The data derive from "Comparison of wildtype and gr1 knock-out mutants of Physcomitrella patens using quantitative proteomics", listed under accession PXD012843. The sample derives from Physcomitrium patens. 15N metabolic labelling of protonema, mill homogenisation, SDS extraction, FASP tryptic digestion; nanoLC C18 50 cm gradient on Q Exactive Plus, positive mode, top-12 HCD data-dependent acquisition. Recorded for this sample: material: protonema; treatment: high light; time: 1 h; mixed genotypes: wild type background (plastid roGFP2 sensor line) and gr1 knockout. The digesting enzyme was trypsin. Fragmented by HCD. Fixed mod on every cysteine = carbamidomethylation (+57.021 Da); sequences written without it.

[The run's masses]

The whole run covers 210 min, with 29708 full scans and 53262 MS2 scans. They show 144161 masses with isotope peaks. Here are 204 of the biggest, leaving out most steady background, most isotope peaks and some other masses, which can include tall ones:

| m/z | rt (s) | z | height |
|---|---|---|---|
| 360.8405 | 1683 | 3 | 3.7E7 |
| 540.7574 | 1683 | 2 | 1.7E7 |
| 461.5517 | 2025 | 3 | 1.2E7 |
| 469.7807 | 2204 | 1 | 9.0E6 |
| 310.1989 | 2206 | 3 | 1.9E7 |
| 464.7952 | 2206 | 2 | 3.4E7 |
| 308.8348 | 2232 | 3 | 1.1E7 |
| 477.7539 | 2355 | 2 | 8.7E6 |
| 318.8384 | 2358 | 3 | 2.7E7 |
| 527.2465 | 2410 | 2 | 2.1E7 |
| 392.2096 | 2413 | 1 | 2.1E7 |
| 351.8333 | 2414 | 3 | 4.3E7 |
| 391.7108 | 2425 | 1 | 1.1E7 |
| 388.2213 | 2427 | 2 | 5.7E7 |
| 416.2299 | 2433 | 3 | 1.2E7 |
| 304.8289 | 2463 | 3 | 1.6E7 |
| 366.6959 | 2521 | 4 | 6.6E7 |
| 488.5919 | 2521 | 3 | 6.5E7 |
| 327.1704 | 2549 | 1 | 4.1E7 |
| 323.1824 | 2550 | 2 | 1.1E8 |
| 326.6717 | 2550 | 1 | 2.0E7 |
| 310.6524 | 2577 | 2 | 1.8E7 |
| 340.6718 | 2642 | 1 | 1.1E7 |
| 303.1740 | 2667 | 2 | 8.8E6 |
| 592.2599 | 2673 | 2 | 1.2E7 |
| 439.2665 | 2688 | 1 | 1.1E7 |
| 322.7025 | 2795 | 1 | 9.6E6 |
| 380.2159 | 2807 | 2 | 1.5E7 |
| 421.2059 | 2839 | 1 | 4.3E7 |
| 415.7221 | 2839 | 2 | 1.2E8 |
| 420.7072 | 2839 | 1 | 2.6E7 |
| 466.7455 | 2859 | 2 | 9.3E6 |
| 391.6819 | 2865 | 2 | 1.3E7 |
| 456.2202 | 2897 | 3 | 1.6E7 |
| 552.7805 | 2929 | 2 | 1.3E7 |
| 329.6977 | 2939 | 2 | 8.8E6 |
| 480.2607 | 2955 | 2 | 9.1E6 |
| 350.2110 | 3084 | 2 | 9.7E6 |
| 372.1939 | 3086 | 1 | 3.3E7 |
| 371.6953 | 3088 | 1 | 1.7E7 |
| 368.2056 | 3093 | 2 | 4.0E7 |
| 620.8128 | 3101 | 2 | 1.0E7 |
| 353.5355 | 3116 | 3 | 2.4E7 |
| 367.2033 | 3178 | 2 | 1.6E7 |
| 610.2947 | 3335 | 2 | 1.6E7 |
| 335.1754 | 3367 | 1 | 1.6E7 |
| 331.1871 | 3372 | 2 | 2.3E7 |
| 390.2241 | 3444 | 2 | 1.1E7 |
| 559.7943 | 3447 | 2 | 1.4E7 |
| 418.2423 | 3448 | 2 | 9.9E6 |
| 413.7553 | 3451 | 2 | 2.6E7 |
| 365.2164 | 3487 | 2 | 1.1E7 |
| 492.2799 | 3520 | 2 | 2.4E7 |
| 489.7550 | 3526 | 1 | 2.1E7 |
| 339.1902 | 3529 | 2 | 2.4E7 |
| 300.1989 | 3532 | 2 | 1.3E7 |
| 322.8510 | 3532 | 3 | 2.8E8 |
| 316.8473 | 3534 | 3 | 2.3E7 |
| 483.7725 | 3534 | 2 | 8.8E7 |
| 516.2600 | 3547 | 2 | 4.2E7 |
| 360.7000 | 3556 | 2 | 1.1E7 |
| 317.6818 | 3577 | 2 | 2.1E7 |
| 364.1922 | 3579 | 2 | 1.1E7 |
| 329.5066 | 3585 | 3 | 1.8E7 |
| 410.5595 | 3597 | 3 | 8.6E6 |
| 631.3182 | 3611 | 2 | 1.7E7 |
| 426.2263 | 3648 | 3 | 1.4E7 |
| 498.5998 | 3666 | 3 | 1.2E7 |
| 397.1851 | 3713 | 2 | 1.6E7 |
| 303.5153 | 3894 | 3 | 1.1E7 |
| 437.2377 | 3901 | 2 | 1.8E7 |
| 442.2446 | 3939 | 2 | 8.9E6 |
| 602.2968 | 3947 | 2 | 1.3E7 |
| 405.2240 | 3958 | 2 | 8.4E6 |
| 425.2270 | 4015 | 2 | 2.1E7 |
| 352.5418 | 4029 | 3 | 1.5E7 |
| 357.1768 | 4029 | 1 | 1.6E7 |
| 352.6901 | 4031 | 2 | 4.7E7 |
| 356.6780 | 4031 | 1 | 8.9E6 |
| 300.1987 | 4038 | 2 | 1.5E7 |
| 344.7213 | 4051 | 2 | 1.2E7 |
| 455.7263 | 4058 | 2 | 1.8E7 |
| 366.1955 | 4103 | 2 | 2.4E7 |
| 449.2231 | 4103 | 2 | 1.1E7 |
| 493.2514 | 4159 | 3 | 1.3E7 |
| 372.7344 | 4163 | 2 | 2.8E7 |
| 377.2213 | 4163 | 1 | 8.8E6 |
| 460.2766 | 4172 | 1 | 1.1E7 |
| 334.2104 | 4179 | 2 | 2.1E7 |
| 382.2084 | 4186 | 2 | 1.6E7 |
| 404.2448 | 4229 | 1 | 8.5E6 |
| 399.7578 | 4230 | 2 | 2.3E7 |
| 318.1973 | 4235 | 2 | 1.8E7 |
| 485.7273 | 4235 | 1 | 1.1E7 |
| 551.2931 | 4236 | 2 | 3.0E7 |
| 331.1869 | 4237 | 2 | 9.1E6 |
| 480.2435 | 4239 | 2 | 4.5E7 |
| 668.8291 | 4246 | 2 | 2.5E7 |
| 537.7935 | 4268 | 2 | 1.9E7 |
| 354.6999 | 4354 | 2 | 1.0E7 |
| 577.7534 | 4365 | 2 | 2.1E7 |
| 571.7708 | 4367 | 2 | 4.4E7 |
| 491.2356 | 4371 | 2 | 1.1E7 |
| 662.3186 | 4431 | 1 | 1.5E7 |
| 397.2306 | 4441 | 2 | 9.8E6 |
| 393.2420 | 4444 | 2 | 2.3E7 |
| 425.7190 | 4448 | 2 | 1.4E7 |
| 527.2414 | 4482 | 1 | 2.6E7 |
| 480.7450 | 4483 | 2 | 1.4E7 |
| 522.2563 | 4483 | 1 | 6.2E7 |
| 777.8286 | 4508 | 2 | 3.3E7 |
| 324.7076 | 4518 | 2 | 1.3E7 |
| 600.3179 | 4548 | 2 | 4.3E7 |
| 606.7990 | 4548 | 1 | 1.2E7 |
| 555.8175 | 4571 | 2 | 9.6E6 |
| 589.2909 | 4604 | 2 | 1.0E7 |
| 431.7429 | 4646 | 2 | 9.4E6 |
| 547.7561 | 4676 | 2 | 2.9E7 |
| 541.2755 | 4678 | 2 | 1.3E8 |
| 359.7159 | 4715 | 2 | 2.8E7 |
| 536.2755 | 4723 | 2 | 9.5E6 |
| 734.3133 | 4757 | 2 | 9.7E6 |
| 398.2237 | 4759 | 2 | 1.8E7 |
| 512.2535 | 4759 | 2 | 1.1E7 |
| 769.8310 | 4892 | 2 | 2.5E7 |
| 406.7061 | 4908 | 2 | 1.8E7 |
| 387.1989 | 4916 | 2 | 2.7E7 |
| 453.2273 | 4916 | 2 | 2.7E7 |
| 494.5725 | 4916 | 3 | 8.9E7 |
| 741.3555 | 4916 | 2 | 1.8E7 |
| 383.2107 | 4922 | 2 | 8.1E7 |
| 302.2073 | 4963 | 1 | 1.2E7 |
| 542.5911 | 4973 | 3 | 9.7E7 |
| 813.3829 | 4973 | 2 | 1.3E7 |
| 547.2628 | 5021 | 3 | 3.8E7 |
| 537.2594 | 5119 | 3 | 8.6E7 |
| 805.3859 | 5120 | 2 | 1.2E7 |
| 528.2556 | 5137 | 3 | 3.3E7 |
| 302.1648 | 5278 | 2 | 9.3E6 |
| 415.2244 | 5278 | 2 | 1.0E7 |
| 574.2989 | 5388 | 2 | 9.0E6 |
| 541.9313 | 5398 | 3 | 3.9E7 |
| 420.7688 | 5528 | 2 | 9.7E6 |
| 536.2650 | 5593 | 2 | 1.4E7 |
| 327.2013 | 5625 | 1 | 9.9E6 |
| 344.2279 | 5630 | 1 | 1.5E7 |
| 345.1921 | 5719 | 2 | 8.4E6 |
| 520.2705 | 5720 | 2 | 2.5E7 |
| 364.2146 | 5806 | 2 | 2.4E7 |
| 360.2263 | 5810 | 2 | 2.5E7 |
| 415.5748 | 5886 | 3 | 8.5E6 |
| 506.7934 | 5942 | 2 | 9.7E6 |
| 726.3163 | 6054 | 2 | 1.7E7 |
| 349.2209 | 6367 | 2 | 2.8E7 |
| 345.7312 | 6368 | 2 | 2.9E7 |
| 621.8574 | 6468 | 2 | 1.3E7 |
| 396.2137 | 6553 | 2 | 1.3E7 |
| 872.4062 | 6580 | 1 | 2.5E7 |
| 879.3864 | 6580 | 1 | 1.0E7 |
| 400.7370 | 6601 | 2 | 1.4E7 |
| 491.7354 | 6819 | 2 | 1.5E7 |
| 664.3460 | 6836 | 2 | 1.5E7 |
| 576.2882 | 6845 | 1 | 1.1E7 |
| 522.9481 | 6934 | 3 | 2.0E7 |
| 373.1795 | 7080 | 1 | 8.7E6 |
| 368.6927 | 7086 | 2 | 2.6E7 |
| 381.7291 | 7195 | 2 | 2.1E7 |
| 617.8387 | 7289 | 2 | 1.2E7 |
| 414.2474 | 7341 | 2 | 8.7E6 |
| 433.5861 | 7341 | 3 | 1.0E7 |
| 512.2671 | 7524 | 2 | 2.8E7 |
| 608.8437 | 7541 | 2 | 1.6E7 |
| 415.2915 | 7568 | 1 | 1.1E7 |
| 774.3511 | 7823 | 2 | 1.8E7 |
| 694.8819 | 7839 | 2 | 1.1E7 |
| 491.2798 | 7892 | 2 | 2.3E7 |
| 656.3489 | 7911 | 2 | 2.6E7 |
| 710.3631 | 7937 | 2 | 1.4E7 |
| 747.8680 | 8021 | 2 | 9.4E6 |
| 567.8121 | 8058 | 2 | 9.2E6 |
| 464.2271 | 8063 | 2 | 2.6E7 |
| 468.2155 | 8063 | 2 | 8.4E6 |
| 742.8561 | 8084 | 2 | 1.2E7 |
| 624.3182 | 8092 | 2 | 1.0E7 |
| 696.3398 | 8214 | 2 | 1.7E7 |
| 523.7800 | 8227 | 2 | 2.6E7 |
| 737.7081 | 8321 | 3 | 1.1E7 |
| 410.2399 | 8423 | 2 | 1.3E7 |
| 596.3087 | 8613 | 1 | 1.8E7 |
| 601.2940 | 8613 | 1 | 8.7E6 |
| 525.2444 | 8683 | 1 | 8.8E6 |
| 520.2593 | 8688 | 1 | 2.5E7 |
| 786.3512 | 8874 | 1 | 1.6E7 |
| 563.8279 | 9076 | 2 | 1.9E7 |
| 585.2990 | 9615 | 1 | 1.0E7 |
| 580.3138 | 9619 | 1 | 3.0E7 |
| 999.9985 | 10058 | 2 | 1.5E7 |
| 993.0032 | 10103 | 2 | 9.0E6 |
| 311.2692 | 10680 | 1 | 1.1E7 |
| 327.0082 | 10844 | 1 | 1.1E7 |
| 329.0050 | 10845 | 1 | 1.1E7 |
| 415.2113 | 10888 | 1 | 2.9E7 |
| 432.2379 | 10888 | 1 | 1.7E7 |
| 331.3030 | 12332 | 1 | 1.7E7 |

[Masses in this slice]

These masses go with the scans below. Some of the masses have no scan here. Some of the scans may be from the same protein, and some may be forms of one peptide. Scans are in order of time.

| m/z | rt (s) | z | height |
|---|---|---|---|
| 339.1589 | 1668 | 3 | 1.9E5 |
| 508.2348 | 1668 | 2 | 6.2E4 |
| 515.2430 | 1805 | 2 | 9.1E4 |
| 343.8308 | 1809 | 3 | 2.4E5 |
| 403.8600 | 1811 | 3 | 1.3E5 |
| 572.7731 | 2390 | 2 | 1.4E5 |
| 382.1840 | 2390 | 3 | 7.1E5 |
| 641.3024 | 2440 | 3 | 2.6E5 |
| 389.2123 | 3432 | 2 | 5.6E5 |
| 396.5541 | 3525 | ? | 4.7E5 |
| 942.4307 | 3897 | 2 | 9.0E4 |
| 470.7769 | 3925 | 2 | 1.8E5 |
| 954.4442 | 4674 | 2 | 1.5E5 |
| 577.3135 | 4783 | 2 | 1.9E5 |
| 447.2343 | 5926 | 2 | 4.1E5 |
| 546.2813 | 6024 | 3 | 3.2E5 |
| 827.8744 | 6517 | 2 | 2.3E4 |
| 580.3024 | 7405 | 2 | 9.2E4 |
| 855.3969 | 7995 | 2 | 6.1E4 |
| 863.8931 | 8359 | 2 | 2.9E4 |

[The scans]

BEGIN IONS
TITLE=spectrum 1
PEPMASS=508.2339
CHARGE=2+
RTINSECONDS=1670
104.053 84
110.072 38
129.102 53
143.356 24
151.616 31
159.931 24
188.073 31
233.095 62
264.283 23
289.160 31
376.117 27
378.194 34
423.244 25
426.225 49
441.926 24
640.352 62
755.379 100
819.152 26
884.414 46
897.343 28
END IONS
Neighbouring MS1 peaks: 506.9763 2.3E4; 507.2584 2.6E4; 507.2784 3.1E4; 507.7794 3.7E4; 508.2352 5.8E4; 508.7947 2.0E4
Ions assigned: 289.160 -> y2 | 426.225 -> y3 | 640.352 -> y5 | 755.379 -> y6 | 378.194 -> y6^2 | 884.414 -> y7 | 376.117 -> b3 | 233.095 -> a2 | 104.053 -> imm(M) | 110.072 -> imm(H)
Peptide: MEDTLHNR
How sure: very strong, 99%
From: Clp R domain-containing protein (LOC112293422, A0A2K1J932)

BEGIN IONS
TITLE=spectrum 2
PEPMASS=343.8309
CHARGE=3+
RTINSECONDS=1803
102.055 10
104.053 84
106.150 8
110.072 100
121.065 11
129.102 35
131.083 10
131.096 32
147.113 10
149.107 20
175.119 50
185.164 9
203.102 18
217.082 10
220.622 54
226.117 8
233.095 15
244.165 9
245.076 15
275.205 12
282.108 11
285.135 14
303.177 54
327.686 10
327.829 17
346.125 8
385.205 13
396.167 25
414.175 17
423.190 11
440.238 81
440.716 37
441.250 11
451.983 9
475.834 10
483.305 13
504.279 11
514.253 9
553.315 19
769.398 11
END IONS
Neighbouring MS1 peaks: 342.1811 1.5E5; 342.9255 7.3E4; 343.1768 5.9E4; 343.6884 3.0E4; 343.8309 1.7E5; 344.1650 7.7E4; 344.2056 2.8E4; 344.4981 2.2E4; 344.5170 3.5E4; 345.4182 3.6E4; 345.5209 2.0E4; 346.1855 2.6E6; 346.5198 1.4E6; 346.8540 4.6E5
Ions assigned: 175.119 -> y1 | 303.177 -> y2 | 440.238 -> y3 | 220.622 -> y3^2 | 553.315 -> y4 | 327.686 -> y5^2 | 769.398 -> y6 | 385.205 -> y6^2 | 440.716 -> y7-H2O^2 | 233.095 -> a2 | 217.082 -> internal-DT | 245.076 -> internal-ED | 346.125 -> internal-EDT | 102.055 -> imm(E) | 104.053 -> imm(M) | 110.072 -> imm(H)
Peptide: MEDTLHQR
How sure: very strong, 99%
From: a variant or close relative of Clp R domain-containing protein (LOC112293422, A0A2K1J932)

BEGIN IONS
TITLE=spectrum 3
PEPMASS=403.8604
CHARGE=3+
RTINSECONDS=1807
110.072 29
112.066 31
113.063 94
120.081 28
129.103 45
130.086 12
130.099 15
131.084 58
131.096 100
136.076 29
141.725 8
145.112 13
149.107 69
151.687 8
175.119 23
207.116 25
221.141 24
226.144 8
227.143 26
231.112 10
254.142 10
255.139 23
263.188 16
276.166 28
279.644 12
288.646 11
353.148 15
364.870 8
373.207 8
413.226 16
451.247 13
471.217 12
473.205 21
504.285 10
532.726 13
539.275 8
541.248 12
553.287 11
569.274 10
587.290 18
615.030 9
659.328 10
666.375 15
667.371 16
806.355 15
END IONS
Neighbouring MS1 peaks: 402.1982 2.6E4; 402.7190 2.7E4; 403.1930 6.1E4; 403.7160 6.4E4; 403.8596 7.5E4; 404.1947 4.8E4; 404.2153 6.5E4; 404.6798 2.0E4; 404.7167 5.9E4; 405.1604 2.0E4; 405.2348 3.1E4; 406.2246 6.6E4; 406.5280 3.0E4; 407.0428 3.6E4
Ions assigned: 175.119 -> y1 | 276.166 -> y2 | 413.226 -> y3 | 207.116 -> y3^2 | 288.646 -> y4^2 | 279.644 -> y4-H2O^2 | 532.726 -> y8-NH3^2 | 120.081 -> b2-H2O^2 | 110.072 -> imm(H) | 136.076 -> imm(Y)
Peptide: KQFDDYHTR
How sure: very strong, 99%
From: Serpin domain-containing protein (PHYPA_014885, A0A2K1JUA8)

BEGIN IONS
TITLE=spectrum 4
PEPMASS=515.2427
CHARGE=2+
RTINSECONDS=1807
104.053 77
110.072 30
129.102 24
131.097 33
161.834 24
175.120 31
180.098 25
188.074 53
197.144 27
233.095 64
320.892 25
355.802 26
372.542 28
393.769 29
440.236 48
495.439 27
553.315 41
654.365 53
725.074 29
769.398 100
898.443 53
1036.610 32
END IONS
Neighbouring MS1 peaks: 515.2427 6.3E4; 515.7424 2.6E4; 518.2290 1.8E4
Same neutral mass as scan 2, in a different charge state and at about the same time. Recurring here: that scan's y1, y3, y4 and y6.
Ions assigned: 175.120 -> y1 | 440.236 -> y3 | 553.315 -> y4 | 654.365 -> y5 | 769.398 -> y6 | 898.443 -> y7 | 233.095 -> a2 | 104.053 -> imm(M) | 110.072 -> imm(H)
Peptide: MEDTLHQR
How sure: very strong, 99%
From: a variant or close relative of Clp R domain-containing protein (LOC112293422, A0A2K1J932)

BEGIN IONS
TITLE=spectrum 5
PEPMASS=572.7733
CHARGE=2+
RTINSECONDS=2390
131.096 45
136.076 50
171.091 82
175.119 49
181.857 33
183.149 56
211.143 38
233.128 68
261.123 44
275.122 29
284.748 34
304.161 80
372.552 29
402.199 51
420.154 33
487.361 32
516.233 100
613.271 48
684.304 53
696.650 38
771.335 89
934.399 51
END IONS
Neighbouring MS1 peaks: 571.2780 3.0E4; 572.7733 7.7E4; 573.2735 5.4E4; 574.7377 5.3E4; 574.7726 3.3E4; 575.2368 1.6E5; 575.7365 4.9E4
Ions assigned: 175.119 -> y1 | 304.161 -> y2 | 613.271 -> y5 | 684.304 -> y6 | 771.335 -> y7 | 934.399 -> y8 | 516.233 -> y9^2 | 211.143 -> b2 | 183.149 -> a2 | 233.128 -> internal-PY-CO | 261.123 -> internal-PY | 136.076 -> imm(Y)
Peptide: LPYSAGHDER
How sure: very strong, 99%
From: Serpin domain-containing protein (PHYPA_014885, A0A2K1JUA8)

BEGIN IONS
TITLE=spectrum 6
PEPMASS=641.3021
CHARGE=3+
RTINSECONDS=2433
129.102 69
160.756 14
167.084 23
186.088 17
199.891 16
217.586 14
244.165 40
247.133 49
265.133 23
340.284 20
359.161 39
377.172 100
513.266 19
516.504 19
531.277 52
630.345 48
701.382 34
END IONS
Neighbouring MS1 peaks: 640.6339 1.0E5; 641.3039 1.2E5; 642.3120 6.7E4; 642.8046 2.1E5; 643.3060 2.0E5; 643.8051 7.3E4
Ions assigned: 244.165 -> y2 | 531.277 -> y5 | 630.345 -> y6 | 701.382 -> y7 | 129.102 -> y1-H2O | 513.266 -> y5-H2O
Peptide: AKESGEEGQDSTAVGETPK via the M+2 peak
How sure: weak, 60%
From: Sec-independent protein translocase protein TATA, chloroplastic (LOC112292936, A0A7I4F607), if the peptide is right

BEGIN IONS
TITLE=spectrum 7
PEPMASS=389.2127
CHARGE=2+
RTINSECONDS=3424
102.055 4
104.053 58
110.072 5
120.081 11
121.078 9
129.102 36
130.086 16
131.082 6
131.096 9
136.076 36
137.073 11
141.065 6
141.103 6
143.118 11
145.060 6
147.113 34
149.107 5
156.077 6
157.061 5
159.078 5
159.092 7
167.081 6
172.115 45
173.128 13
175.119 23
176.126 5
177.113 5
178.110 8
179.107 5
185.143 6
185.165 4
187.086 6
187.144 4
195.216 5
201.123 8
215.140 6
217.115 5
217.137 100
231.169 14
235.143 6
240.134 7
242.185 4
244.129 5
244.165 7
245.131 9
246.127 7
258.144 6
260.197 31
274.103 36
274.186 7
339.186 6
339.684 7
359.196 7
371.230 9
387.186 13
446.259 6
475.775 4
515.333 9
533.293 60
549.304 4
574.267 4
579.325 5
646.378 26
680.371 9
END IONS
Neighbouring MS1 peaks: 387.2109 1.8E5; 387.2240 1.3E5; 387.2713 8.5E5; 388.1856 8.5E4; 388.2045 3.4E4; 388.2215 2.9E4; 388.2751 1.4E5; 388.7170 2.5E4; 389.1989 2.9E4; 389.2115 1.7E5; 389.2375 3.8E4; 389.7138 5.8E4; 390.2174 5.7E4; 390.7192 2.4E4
Ions assigned: 147.113 -> y1 | 260.197 -> y2 | 446.259 -> y4 | 533.293 -> y5 | 646.378 -> y6 | 245.131 -> b2 | 129.102 -> y1-H2O | 130.086 -> y1-NH3 | 242.185 -> y2-H2O | 371.230 -> y3-H2O | 258.144 -> y5-H2O^2 | 217.137 -> a2 | 145.060 -> internal-SG | 173.128 -> internal-LS-CO | 201.123 -> internal-LS | 274.103 -> internal-SGE | 387.186 -> internal-LSGE | 102.055 -> imm(E) | 104.053 -> imm(M)
Peptide: MLSGEIK
How sure: very strong, 98%
From: Clp R domain-containing protein (LOC112293422, A0A2K1J932)

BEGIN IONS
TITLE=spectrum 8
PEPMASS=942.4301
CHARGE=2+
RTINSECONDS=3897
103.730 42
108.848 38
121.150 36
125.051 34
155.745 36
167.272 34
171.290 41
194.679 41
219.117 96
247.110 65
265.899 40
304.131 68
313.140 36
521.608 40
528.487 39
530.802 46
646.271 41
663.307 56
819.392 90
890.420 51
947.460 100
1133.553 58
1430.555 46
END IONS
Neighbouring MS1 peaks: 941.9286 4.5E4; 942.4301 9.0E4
Ions assigned: 663.307 -> y8 | 819.392 -> y10 | 890.420 -> y11 | 947.460 -> y12 | 1133.553 -> y14 | 247.110 -> b2 | 304.131 -> b3 | 646.271 -> y8-NH3 | 219.117 -> a2
Peptide: M(ox)VGESTESVGAGVGGGSSGNK via the M+1 peak
How sure: strong, 90%
From: a variant or close relative of Clp R domain-containing protein (LOC112293422, A0A2K1J932)

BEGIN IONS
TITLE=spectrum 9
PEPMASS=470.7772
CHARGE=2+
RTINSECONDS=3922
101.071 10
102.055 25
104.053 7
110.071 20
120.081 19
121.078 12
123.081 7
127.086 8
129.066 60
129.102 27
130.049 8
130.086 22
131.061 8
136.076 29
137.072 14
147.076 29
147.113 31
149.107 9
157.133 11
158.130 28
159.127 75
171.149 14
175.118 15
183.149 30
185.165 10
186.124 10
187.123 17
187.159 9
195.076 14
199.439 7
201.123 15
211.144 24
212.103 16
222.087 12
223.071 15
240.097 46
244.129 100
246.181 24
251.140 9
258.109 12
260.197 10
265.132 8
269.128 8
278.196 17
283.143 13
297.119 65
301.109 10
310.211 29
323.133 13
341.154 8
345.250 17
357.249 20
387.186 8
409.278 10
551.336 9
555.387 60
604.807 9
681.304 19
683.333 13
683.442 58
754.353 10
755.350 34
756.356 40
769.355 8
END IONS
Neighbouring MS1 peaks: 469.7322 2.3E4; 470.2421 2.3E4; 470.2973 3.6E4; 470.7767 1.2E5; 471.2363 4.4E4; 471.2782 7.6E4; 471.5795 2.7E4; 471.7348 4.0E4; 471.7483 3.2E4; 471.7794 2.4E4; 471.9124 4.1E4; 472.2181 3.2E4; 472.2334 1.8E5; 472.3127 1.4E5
Ions assigned: 147.113 -> y1 | 246.181 -> y2 | 345.250 -> y3 | 555.387 -> y5 | 278.196 -> y5^2 | 683.442 -> y7 | 258.109 -> b2 | 129.102 -> y1-H2O | 130.086 -> y1-NH3 | 240.097 -> b2-H2O | 297.119 -> b3-H2O | 102.055 -> a1 | 310.211 -> internal-PIV | 409.278 -> internal-PIVV | 101.071 -> imm(Q)
Peptide: EQGAPIVVK
How sure: very strong, 99%
From: phosphoribosylamine--glycine ligase (LOC112272810, A0A2K1IXW0)

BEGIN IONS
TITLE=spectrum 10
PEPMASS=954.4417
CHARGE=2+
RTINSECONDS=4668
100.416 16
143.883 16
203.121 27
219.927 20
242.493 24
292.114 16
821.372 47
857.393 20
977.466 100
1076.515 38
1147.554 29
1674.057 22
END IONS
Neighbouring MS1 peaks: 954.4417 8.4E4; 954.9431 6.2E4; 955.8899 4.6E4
Ions assigned: 821.372 -> y10 | 977.466 -> y12 | 1076.515 -> y13 | 1147.554 -> y14 | 203.121 -> a2
Peptide: MVGENTEAVGVGAGSGSSGNK
How sure: weak, 60%
From: Clp R domain-containing protein (LOC112293422, A0A2K1J932), if the peptide is right

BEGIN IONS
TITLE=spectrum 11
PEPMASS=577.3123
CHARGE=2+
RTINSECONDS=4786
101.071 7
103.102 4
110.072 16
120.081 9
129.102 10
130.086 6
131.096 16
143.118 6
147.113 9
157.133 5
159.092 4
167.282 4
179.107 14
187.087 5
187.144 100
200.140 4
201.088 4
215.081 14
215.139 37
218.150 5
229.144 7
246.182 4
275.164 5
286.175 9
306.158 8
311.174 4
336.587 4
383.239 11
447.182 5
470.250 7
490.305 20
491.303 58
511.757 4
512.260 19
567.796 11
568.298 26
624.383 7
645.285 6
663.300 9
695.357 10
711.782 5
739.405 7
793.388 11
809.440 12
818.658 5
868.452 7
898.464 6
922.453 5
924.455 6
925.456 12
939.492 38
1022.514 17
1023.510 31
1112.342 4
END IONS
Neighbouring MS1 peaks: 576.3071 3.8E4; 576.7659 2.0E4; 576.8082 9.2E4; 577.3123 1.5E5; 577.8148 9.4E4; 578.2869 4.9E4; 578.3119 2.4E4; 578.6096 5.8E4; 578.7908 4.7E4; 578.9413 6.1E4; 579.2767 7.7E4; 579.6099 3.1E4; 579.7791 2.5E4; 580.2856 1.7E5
Ions assigned: 147.113 -> y1 | 246.182 -> y2 | 383.239 -> y3 | 624.383 -> y5 | 739.405 -> y6 | 868.452 -> y7 | 939.492 -> y8 | 470.250 -> y8^2 | 215.139 -> b2 | 286.175 -> b3 | 129.102 -> y1-H2O | 130.086 -> y1-NH3 | 922.453 -> y8-NH3 | 187.144 -> a2 | 201.088 -> internal-AE | 101.071 -> imm(Q) | 110.072 -> imm(H)
Peptide: TLAEDLQHVK
How sure: very strong, 99%
From: Serpin domain-containing protein (PHYPA_014885, A0A2K1JUA8)

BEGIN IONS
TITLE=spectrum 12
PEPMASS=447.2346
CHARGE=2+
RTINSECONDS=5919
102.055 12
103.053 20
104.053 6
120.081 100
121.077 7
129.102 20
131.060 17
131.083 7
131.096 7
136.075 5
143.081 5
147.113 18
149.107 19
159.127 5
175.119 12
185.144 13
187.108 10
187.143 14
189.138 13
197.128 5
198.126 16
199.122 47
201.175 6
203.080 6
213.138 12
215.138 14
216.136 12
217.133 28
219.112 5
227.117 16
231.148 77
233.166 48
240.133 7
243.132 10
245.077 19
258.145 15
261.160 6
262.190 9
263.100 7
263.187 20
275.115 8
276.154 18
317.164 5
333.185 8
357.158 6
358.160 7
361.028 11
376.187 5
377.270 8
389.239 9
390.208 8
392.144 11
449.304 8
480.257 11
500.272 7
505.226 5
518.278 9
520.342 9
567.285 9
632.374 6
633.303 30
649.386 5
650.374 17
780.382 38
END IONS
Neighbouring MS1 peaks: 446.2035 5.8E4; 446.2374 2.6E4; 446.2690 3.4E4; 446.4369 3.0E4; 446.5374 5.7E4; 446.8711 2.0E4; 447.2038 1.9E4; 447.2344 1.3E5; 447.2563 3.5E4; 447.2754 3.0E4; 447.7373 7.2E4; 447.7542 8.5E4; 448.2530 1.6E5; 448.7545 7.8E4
Ions assigned: 147.113 -> y1 | 276.154 -> y2 | 389.239 -> y3 | 518.278 -> y4 | 633.303 -> y5 | 317.164 -> y5^2 | 780.382 -> y6 | 261.160 -> b2 | 376.187 -> b3 | 505.226 -> b4 | 129.102 -> y1-H2O | 258.145 -> y2-H2O | 500.272 -> y4-H2O | 233.166 -> a2 | 358.160 -> internal-DEI | 392.144 -> internal-FDE | 102.055 -> imm(E) | 120.081 -> imm(F)
Peptide: LFDEIEK
How sure: very strong, 99%
From: Clp R domain-containing protein (LOC112293422, A0A2K1J932)

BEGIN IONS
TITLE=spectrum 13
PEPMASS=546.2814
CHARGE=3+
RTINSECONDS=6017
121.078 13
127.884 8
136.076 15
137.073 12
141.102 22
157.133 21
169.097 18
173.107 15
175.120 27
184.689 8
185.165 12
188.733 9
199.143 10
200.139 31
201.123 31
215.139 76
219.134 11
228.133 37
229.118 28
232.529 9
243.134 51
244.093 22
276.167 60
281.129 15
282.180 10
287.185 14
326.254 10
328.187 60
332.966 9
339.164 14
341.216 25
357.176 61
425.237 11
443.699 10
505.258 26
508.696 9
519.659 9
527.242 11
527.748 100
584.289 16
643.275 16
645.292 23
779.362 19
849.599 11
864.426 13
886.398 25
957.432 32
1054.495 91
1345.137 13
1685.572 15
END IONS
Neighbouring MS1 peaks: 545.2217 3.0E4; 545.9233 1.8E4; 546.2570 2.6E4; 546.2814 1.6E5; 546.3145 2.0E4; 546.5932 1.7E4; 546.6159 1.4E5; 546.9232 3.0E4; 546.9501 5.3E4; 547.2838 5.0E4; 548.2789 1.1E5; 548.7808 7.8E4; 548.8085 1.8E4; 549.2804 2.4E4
Ions assigned: 175.120 -> y1 | 276.167 -> y2 | 643.275 -> y5 | 886.398 -> y8 | 443.699 -> y8^2 | 957.432 -> y9 | 1054.495 -> y10 | 527.748 -> y10^2 | 584.289 -> y11^2 | 243.134 -> b2 | 357.176 -> b3 | 339.164 -> b3-H2O | 215.139 -> a2 | 141.102 -> internal-PA-CO | 169.097 -> internal-PA | 200.139 -> internal-NL-CO | 228.133 -> internal-NL | 244.093 -> internal-EN | 282.180 -> internal-LPA | 341.216 -> internal-NLL | 527.242 -> internal-PAGSVD
Peptide: IENLLPAGSVDHDTR
How sure: very strong, 99%
From: Serpin domain-containing protein (PHYPA_014885, A0A2K1JUA8)

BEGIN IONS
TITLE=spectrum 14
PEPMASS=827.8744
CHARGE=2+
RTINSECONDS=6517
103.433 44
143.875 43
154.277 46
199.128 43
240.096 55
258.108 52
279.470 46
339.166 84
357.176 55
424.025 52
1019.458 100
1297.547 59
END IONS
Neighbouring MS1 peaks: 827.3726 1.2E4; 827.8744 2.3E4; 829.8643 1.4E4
Ions assigned: 1019.458 -> y9 | 1297.547 -> y11 | 258.108 -> b2 | 357.176 -> b3 | 240.096 -> b2-H2O | 339.166 -> b3-H2O
Peptide: EQVFMGCDNTPVTR via the M+1 peak
How sure: weak, 60%
From: NAD(P)-binding domain-containing protein (LOC112290884, A0A2K1JMJ0), if the peptide is right

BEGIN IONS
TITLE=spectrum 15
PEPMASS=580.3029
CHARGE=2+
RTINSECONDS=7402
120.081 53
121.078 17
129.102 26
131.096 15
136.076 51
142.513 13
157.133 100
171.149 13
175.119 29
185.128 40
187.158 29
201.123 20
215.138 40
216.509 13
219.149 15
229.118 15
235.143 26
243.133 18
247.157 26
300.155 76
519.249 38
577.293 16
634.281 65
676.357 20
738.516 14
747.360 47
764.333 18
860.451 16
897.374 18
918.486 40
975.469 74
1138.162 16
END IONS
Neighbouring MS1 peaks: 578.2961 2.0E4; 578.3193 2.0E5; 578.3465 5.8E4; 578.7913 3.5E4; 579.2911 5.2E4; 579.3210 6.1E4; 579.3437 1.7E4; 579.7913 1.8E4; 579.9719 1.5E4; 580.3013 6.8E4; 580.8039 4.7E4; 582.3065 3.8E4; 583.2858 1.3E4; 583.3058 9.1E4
Ions assigned: 175.119 -> y1 | 519.249 -> y5 | 634.281 -> y6 | 747.360 -> y7 | 860.451 -> y8 | 975.469 -> y9 | 185.128 -> b2 | 300.155 -> b3 | 157.133 -> a2 | 201.123 -> internal-ID-CO | 229.118 -> internal-ID
Peptide: AIDLIDEAGSR
How sure: moderate, 75%
Could also be: AIDLLDEAGSR - very weak, 20%
I/L variants: identical fragment masses.
From: a variant or close relative of Clp R domain-containing protein (LOC112293422, A0A2K1J932)

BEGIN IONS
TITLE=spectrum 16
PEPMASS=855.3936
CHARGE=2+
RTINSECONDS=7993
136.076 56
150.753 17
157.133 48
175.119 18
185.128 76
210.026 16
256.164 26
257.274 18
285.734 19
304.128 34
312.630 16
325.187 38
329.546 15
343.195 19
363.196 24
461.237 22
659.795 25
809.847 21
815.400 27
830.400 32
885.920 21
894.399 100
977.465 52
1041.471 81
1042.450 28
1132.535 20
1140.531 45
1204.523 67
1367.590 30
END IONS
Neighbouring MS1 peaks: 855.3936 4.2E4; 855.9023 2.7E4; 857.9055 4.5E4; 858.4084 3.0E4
Ions assigned: 175.119 -> y1 | 894.399 -> y8 | 1041.471 -> y9 | 1204.523 -> y10 | 1367.590 -> y11 | 185.128 -> b2 | 256.164 -> b3 | 343.195 -> b4 | 830.400 -> y8-CH4SO | 977.465 -> y9-CH4SO | 1140.531 -> y10-CH4SO | 325.187 -> b4-H2O | 157.133 -> a2 | 136.076 -> imm(Y)
Peptide: ALASYYFGSEEAM(ox)VR
How sure: very strong, 99%
From: a variant or close relative of Clp R domain-containing protein (LOC112293422, A0A2K1J932)

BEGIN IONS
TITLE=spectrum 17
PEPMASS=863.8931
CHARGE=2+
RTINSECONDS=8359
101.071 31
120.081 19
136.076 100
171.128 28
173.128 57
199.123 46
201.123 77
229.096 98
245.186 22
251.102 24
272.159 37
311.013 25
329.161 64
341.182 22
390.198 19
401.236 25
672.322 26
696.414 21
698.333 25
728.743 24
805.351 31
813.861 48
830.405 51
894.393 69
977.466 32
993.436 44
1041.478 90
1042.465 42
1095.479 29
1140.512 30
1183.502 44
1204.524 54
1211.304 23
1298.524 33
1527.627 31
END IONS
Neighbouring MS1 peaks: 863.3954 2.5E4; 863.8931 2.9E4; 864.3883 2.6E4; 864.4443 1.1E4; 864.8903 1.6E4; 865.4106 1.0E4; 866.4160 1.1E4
Ions assigned: 894.393 -> y8 | 1204.524 -> y10 | 201.123 -> b2 | 272.159 -> b3 | 977.466 -> y9-CH4SO | 341.182 -> b4-H2O | 173.128 -> a2 | 120.081 -> imm(F) | 136.076 -> imm(Y)
Peptide: SLASYYFGSEEAM(ox)VR via the M+1 peak
How sure: strong, 90%
From: Clp R domain-containing protein (LOC112293422, A0A2K1J932)

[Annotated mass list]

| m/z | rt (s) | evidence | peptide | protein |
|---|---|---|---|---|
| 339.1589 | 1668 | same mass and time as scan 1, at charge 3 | MEDTLHNR | Clp R domain-containing protein (A0A2K1J932) |
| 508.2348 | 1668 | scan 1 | MEDTLHNR | Clp R domain-containing protein (A0A2K1J932) |
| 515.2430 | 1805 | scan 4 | MEDTLHQR | a variant or close relative of Clp R domain-containing protein (A0A2K1J932) |
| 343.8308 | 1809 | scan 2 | MEDTLHQR | a variant or close relative of Clp R domain-containing protein (A0A2K1J932) |
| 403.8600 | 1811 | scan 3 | KQFDDYHTR | Serpin domain-containing protein (A0A2K1JUA8) |
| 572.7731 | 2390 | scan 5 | LPYSAGHDER | Serpin domain-containing protein (A0A2K1JUA8) |
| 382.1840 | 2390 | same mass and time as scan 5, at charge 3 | LPYSAGHDER | Serpin domain-containing protein (A0A2K1JUA8) |
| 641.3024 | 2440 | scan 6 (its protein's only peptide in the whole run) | AKESGEEGQDSTAVGETPK via the M+2 peak (uncertain) | Sec-independent protein translocase protein TATA, chloroplastic (A0A7I4F607), if the peptide is right (rests on one peptide) |
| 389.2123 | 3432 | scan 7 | MLSGEIK | Clp R domain-containing protein (A0A2K1J932) |
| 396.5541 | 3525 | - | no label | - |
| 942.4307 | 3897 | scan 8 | M(ox)VGESTESVGAGVGGGSSGNK via the M+1 peak | a variant or close relative of Clp R domain-containing protein (A0A2K1J932) |
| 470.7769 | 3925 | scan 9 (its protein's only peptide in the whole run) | EQGAPIVVK | phosphoribosylamine--glycine ligase (A0A2K1IXW0) (rests on one peptide) |
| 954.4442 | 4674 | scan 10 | MVGENTEAVGVGAGSGSSGNK (uncertain) | Clp R domain-containing protein (A0A2K1J932), if the peptide is right |
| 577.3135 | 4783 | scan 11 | TLAEDLQHVK | Serpin domain-containing protein (A0A2K1JUA8) |
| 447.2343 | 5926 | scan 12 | LFDEIEK | Clp R domain-containing protein (A0A2K1J932) |
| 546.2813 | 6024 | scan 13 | IENLLPAGSVDHDTR | Serpin domain-containing protein (A0A2K1JUA8) |
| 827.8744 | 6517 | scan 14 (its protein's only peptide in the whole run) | EQVFMGCDNTPVTR via the M+1 peak (uncertain) | NAD(P)-binding domain-containing protein (A0A2K1JMJ0), if the peptide is right (rests on one peptide) |
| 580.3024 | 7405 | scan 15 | AIDLIDEAGSR (I or L uncertain) | a variant or close relative of Clp R domain-containing protein (A0A2K1J932) |
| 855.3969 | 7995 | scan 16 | ALASYYFGSEEAM(ox)VR | a variant or close relative of Clp R domain-containing protein (A0A2K1J932) |
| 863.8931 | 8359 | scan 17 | SLASYYFGSEEAM(ox)VR via the M+1 peak | Clp R domain-containing protein (A0A2K1J932) |

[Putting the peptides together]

- Scans 1, 2, 4, 7, 8, 12, 15, 16 and 17: 8 peptides of Clp R domain-containing protein (LOC112293422, A0A2K1J932) or of its close relatives. Scan 10 may belong here too.
- Scans 3, 5, 11 and 13: 4 peptides of Serpin domain-containing protein (PHYPA_014885, A0A2K1JUA8). These scans cover residues 202-216, 231-239, 275-284 and 310-319 of its 445 residues.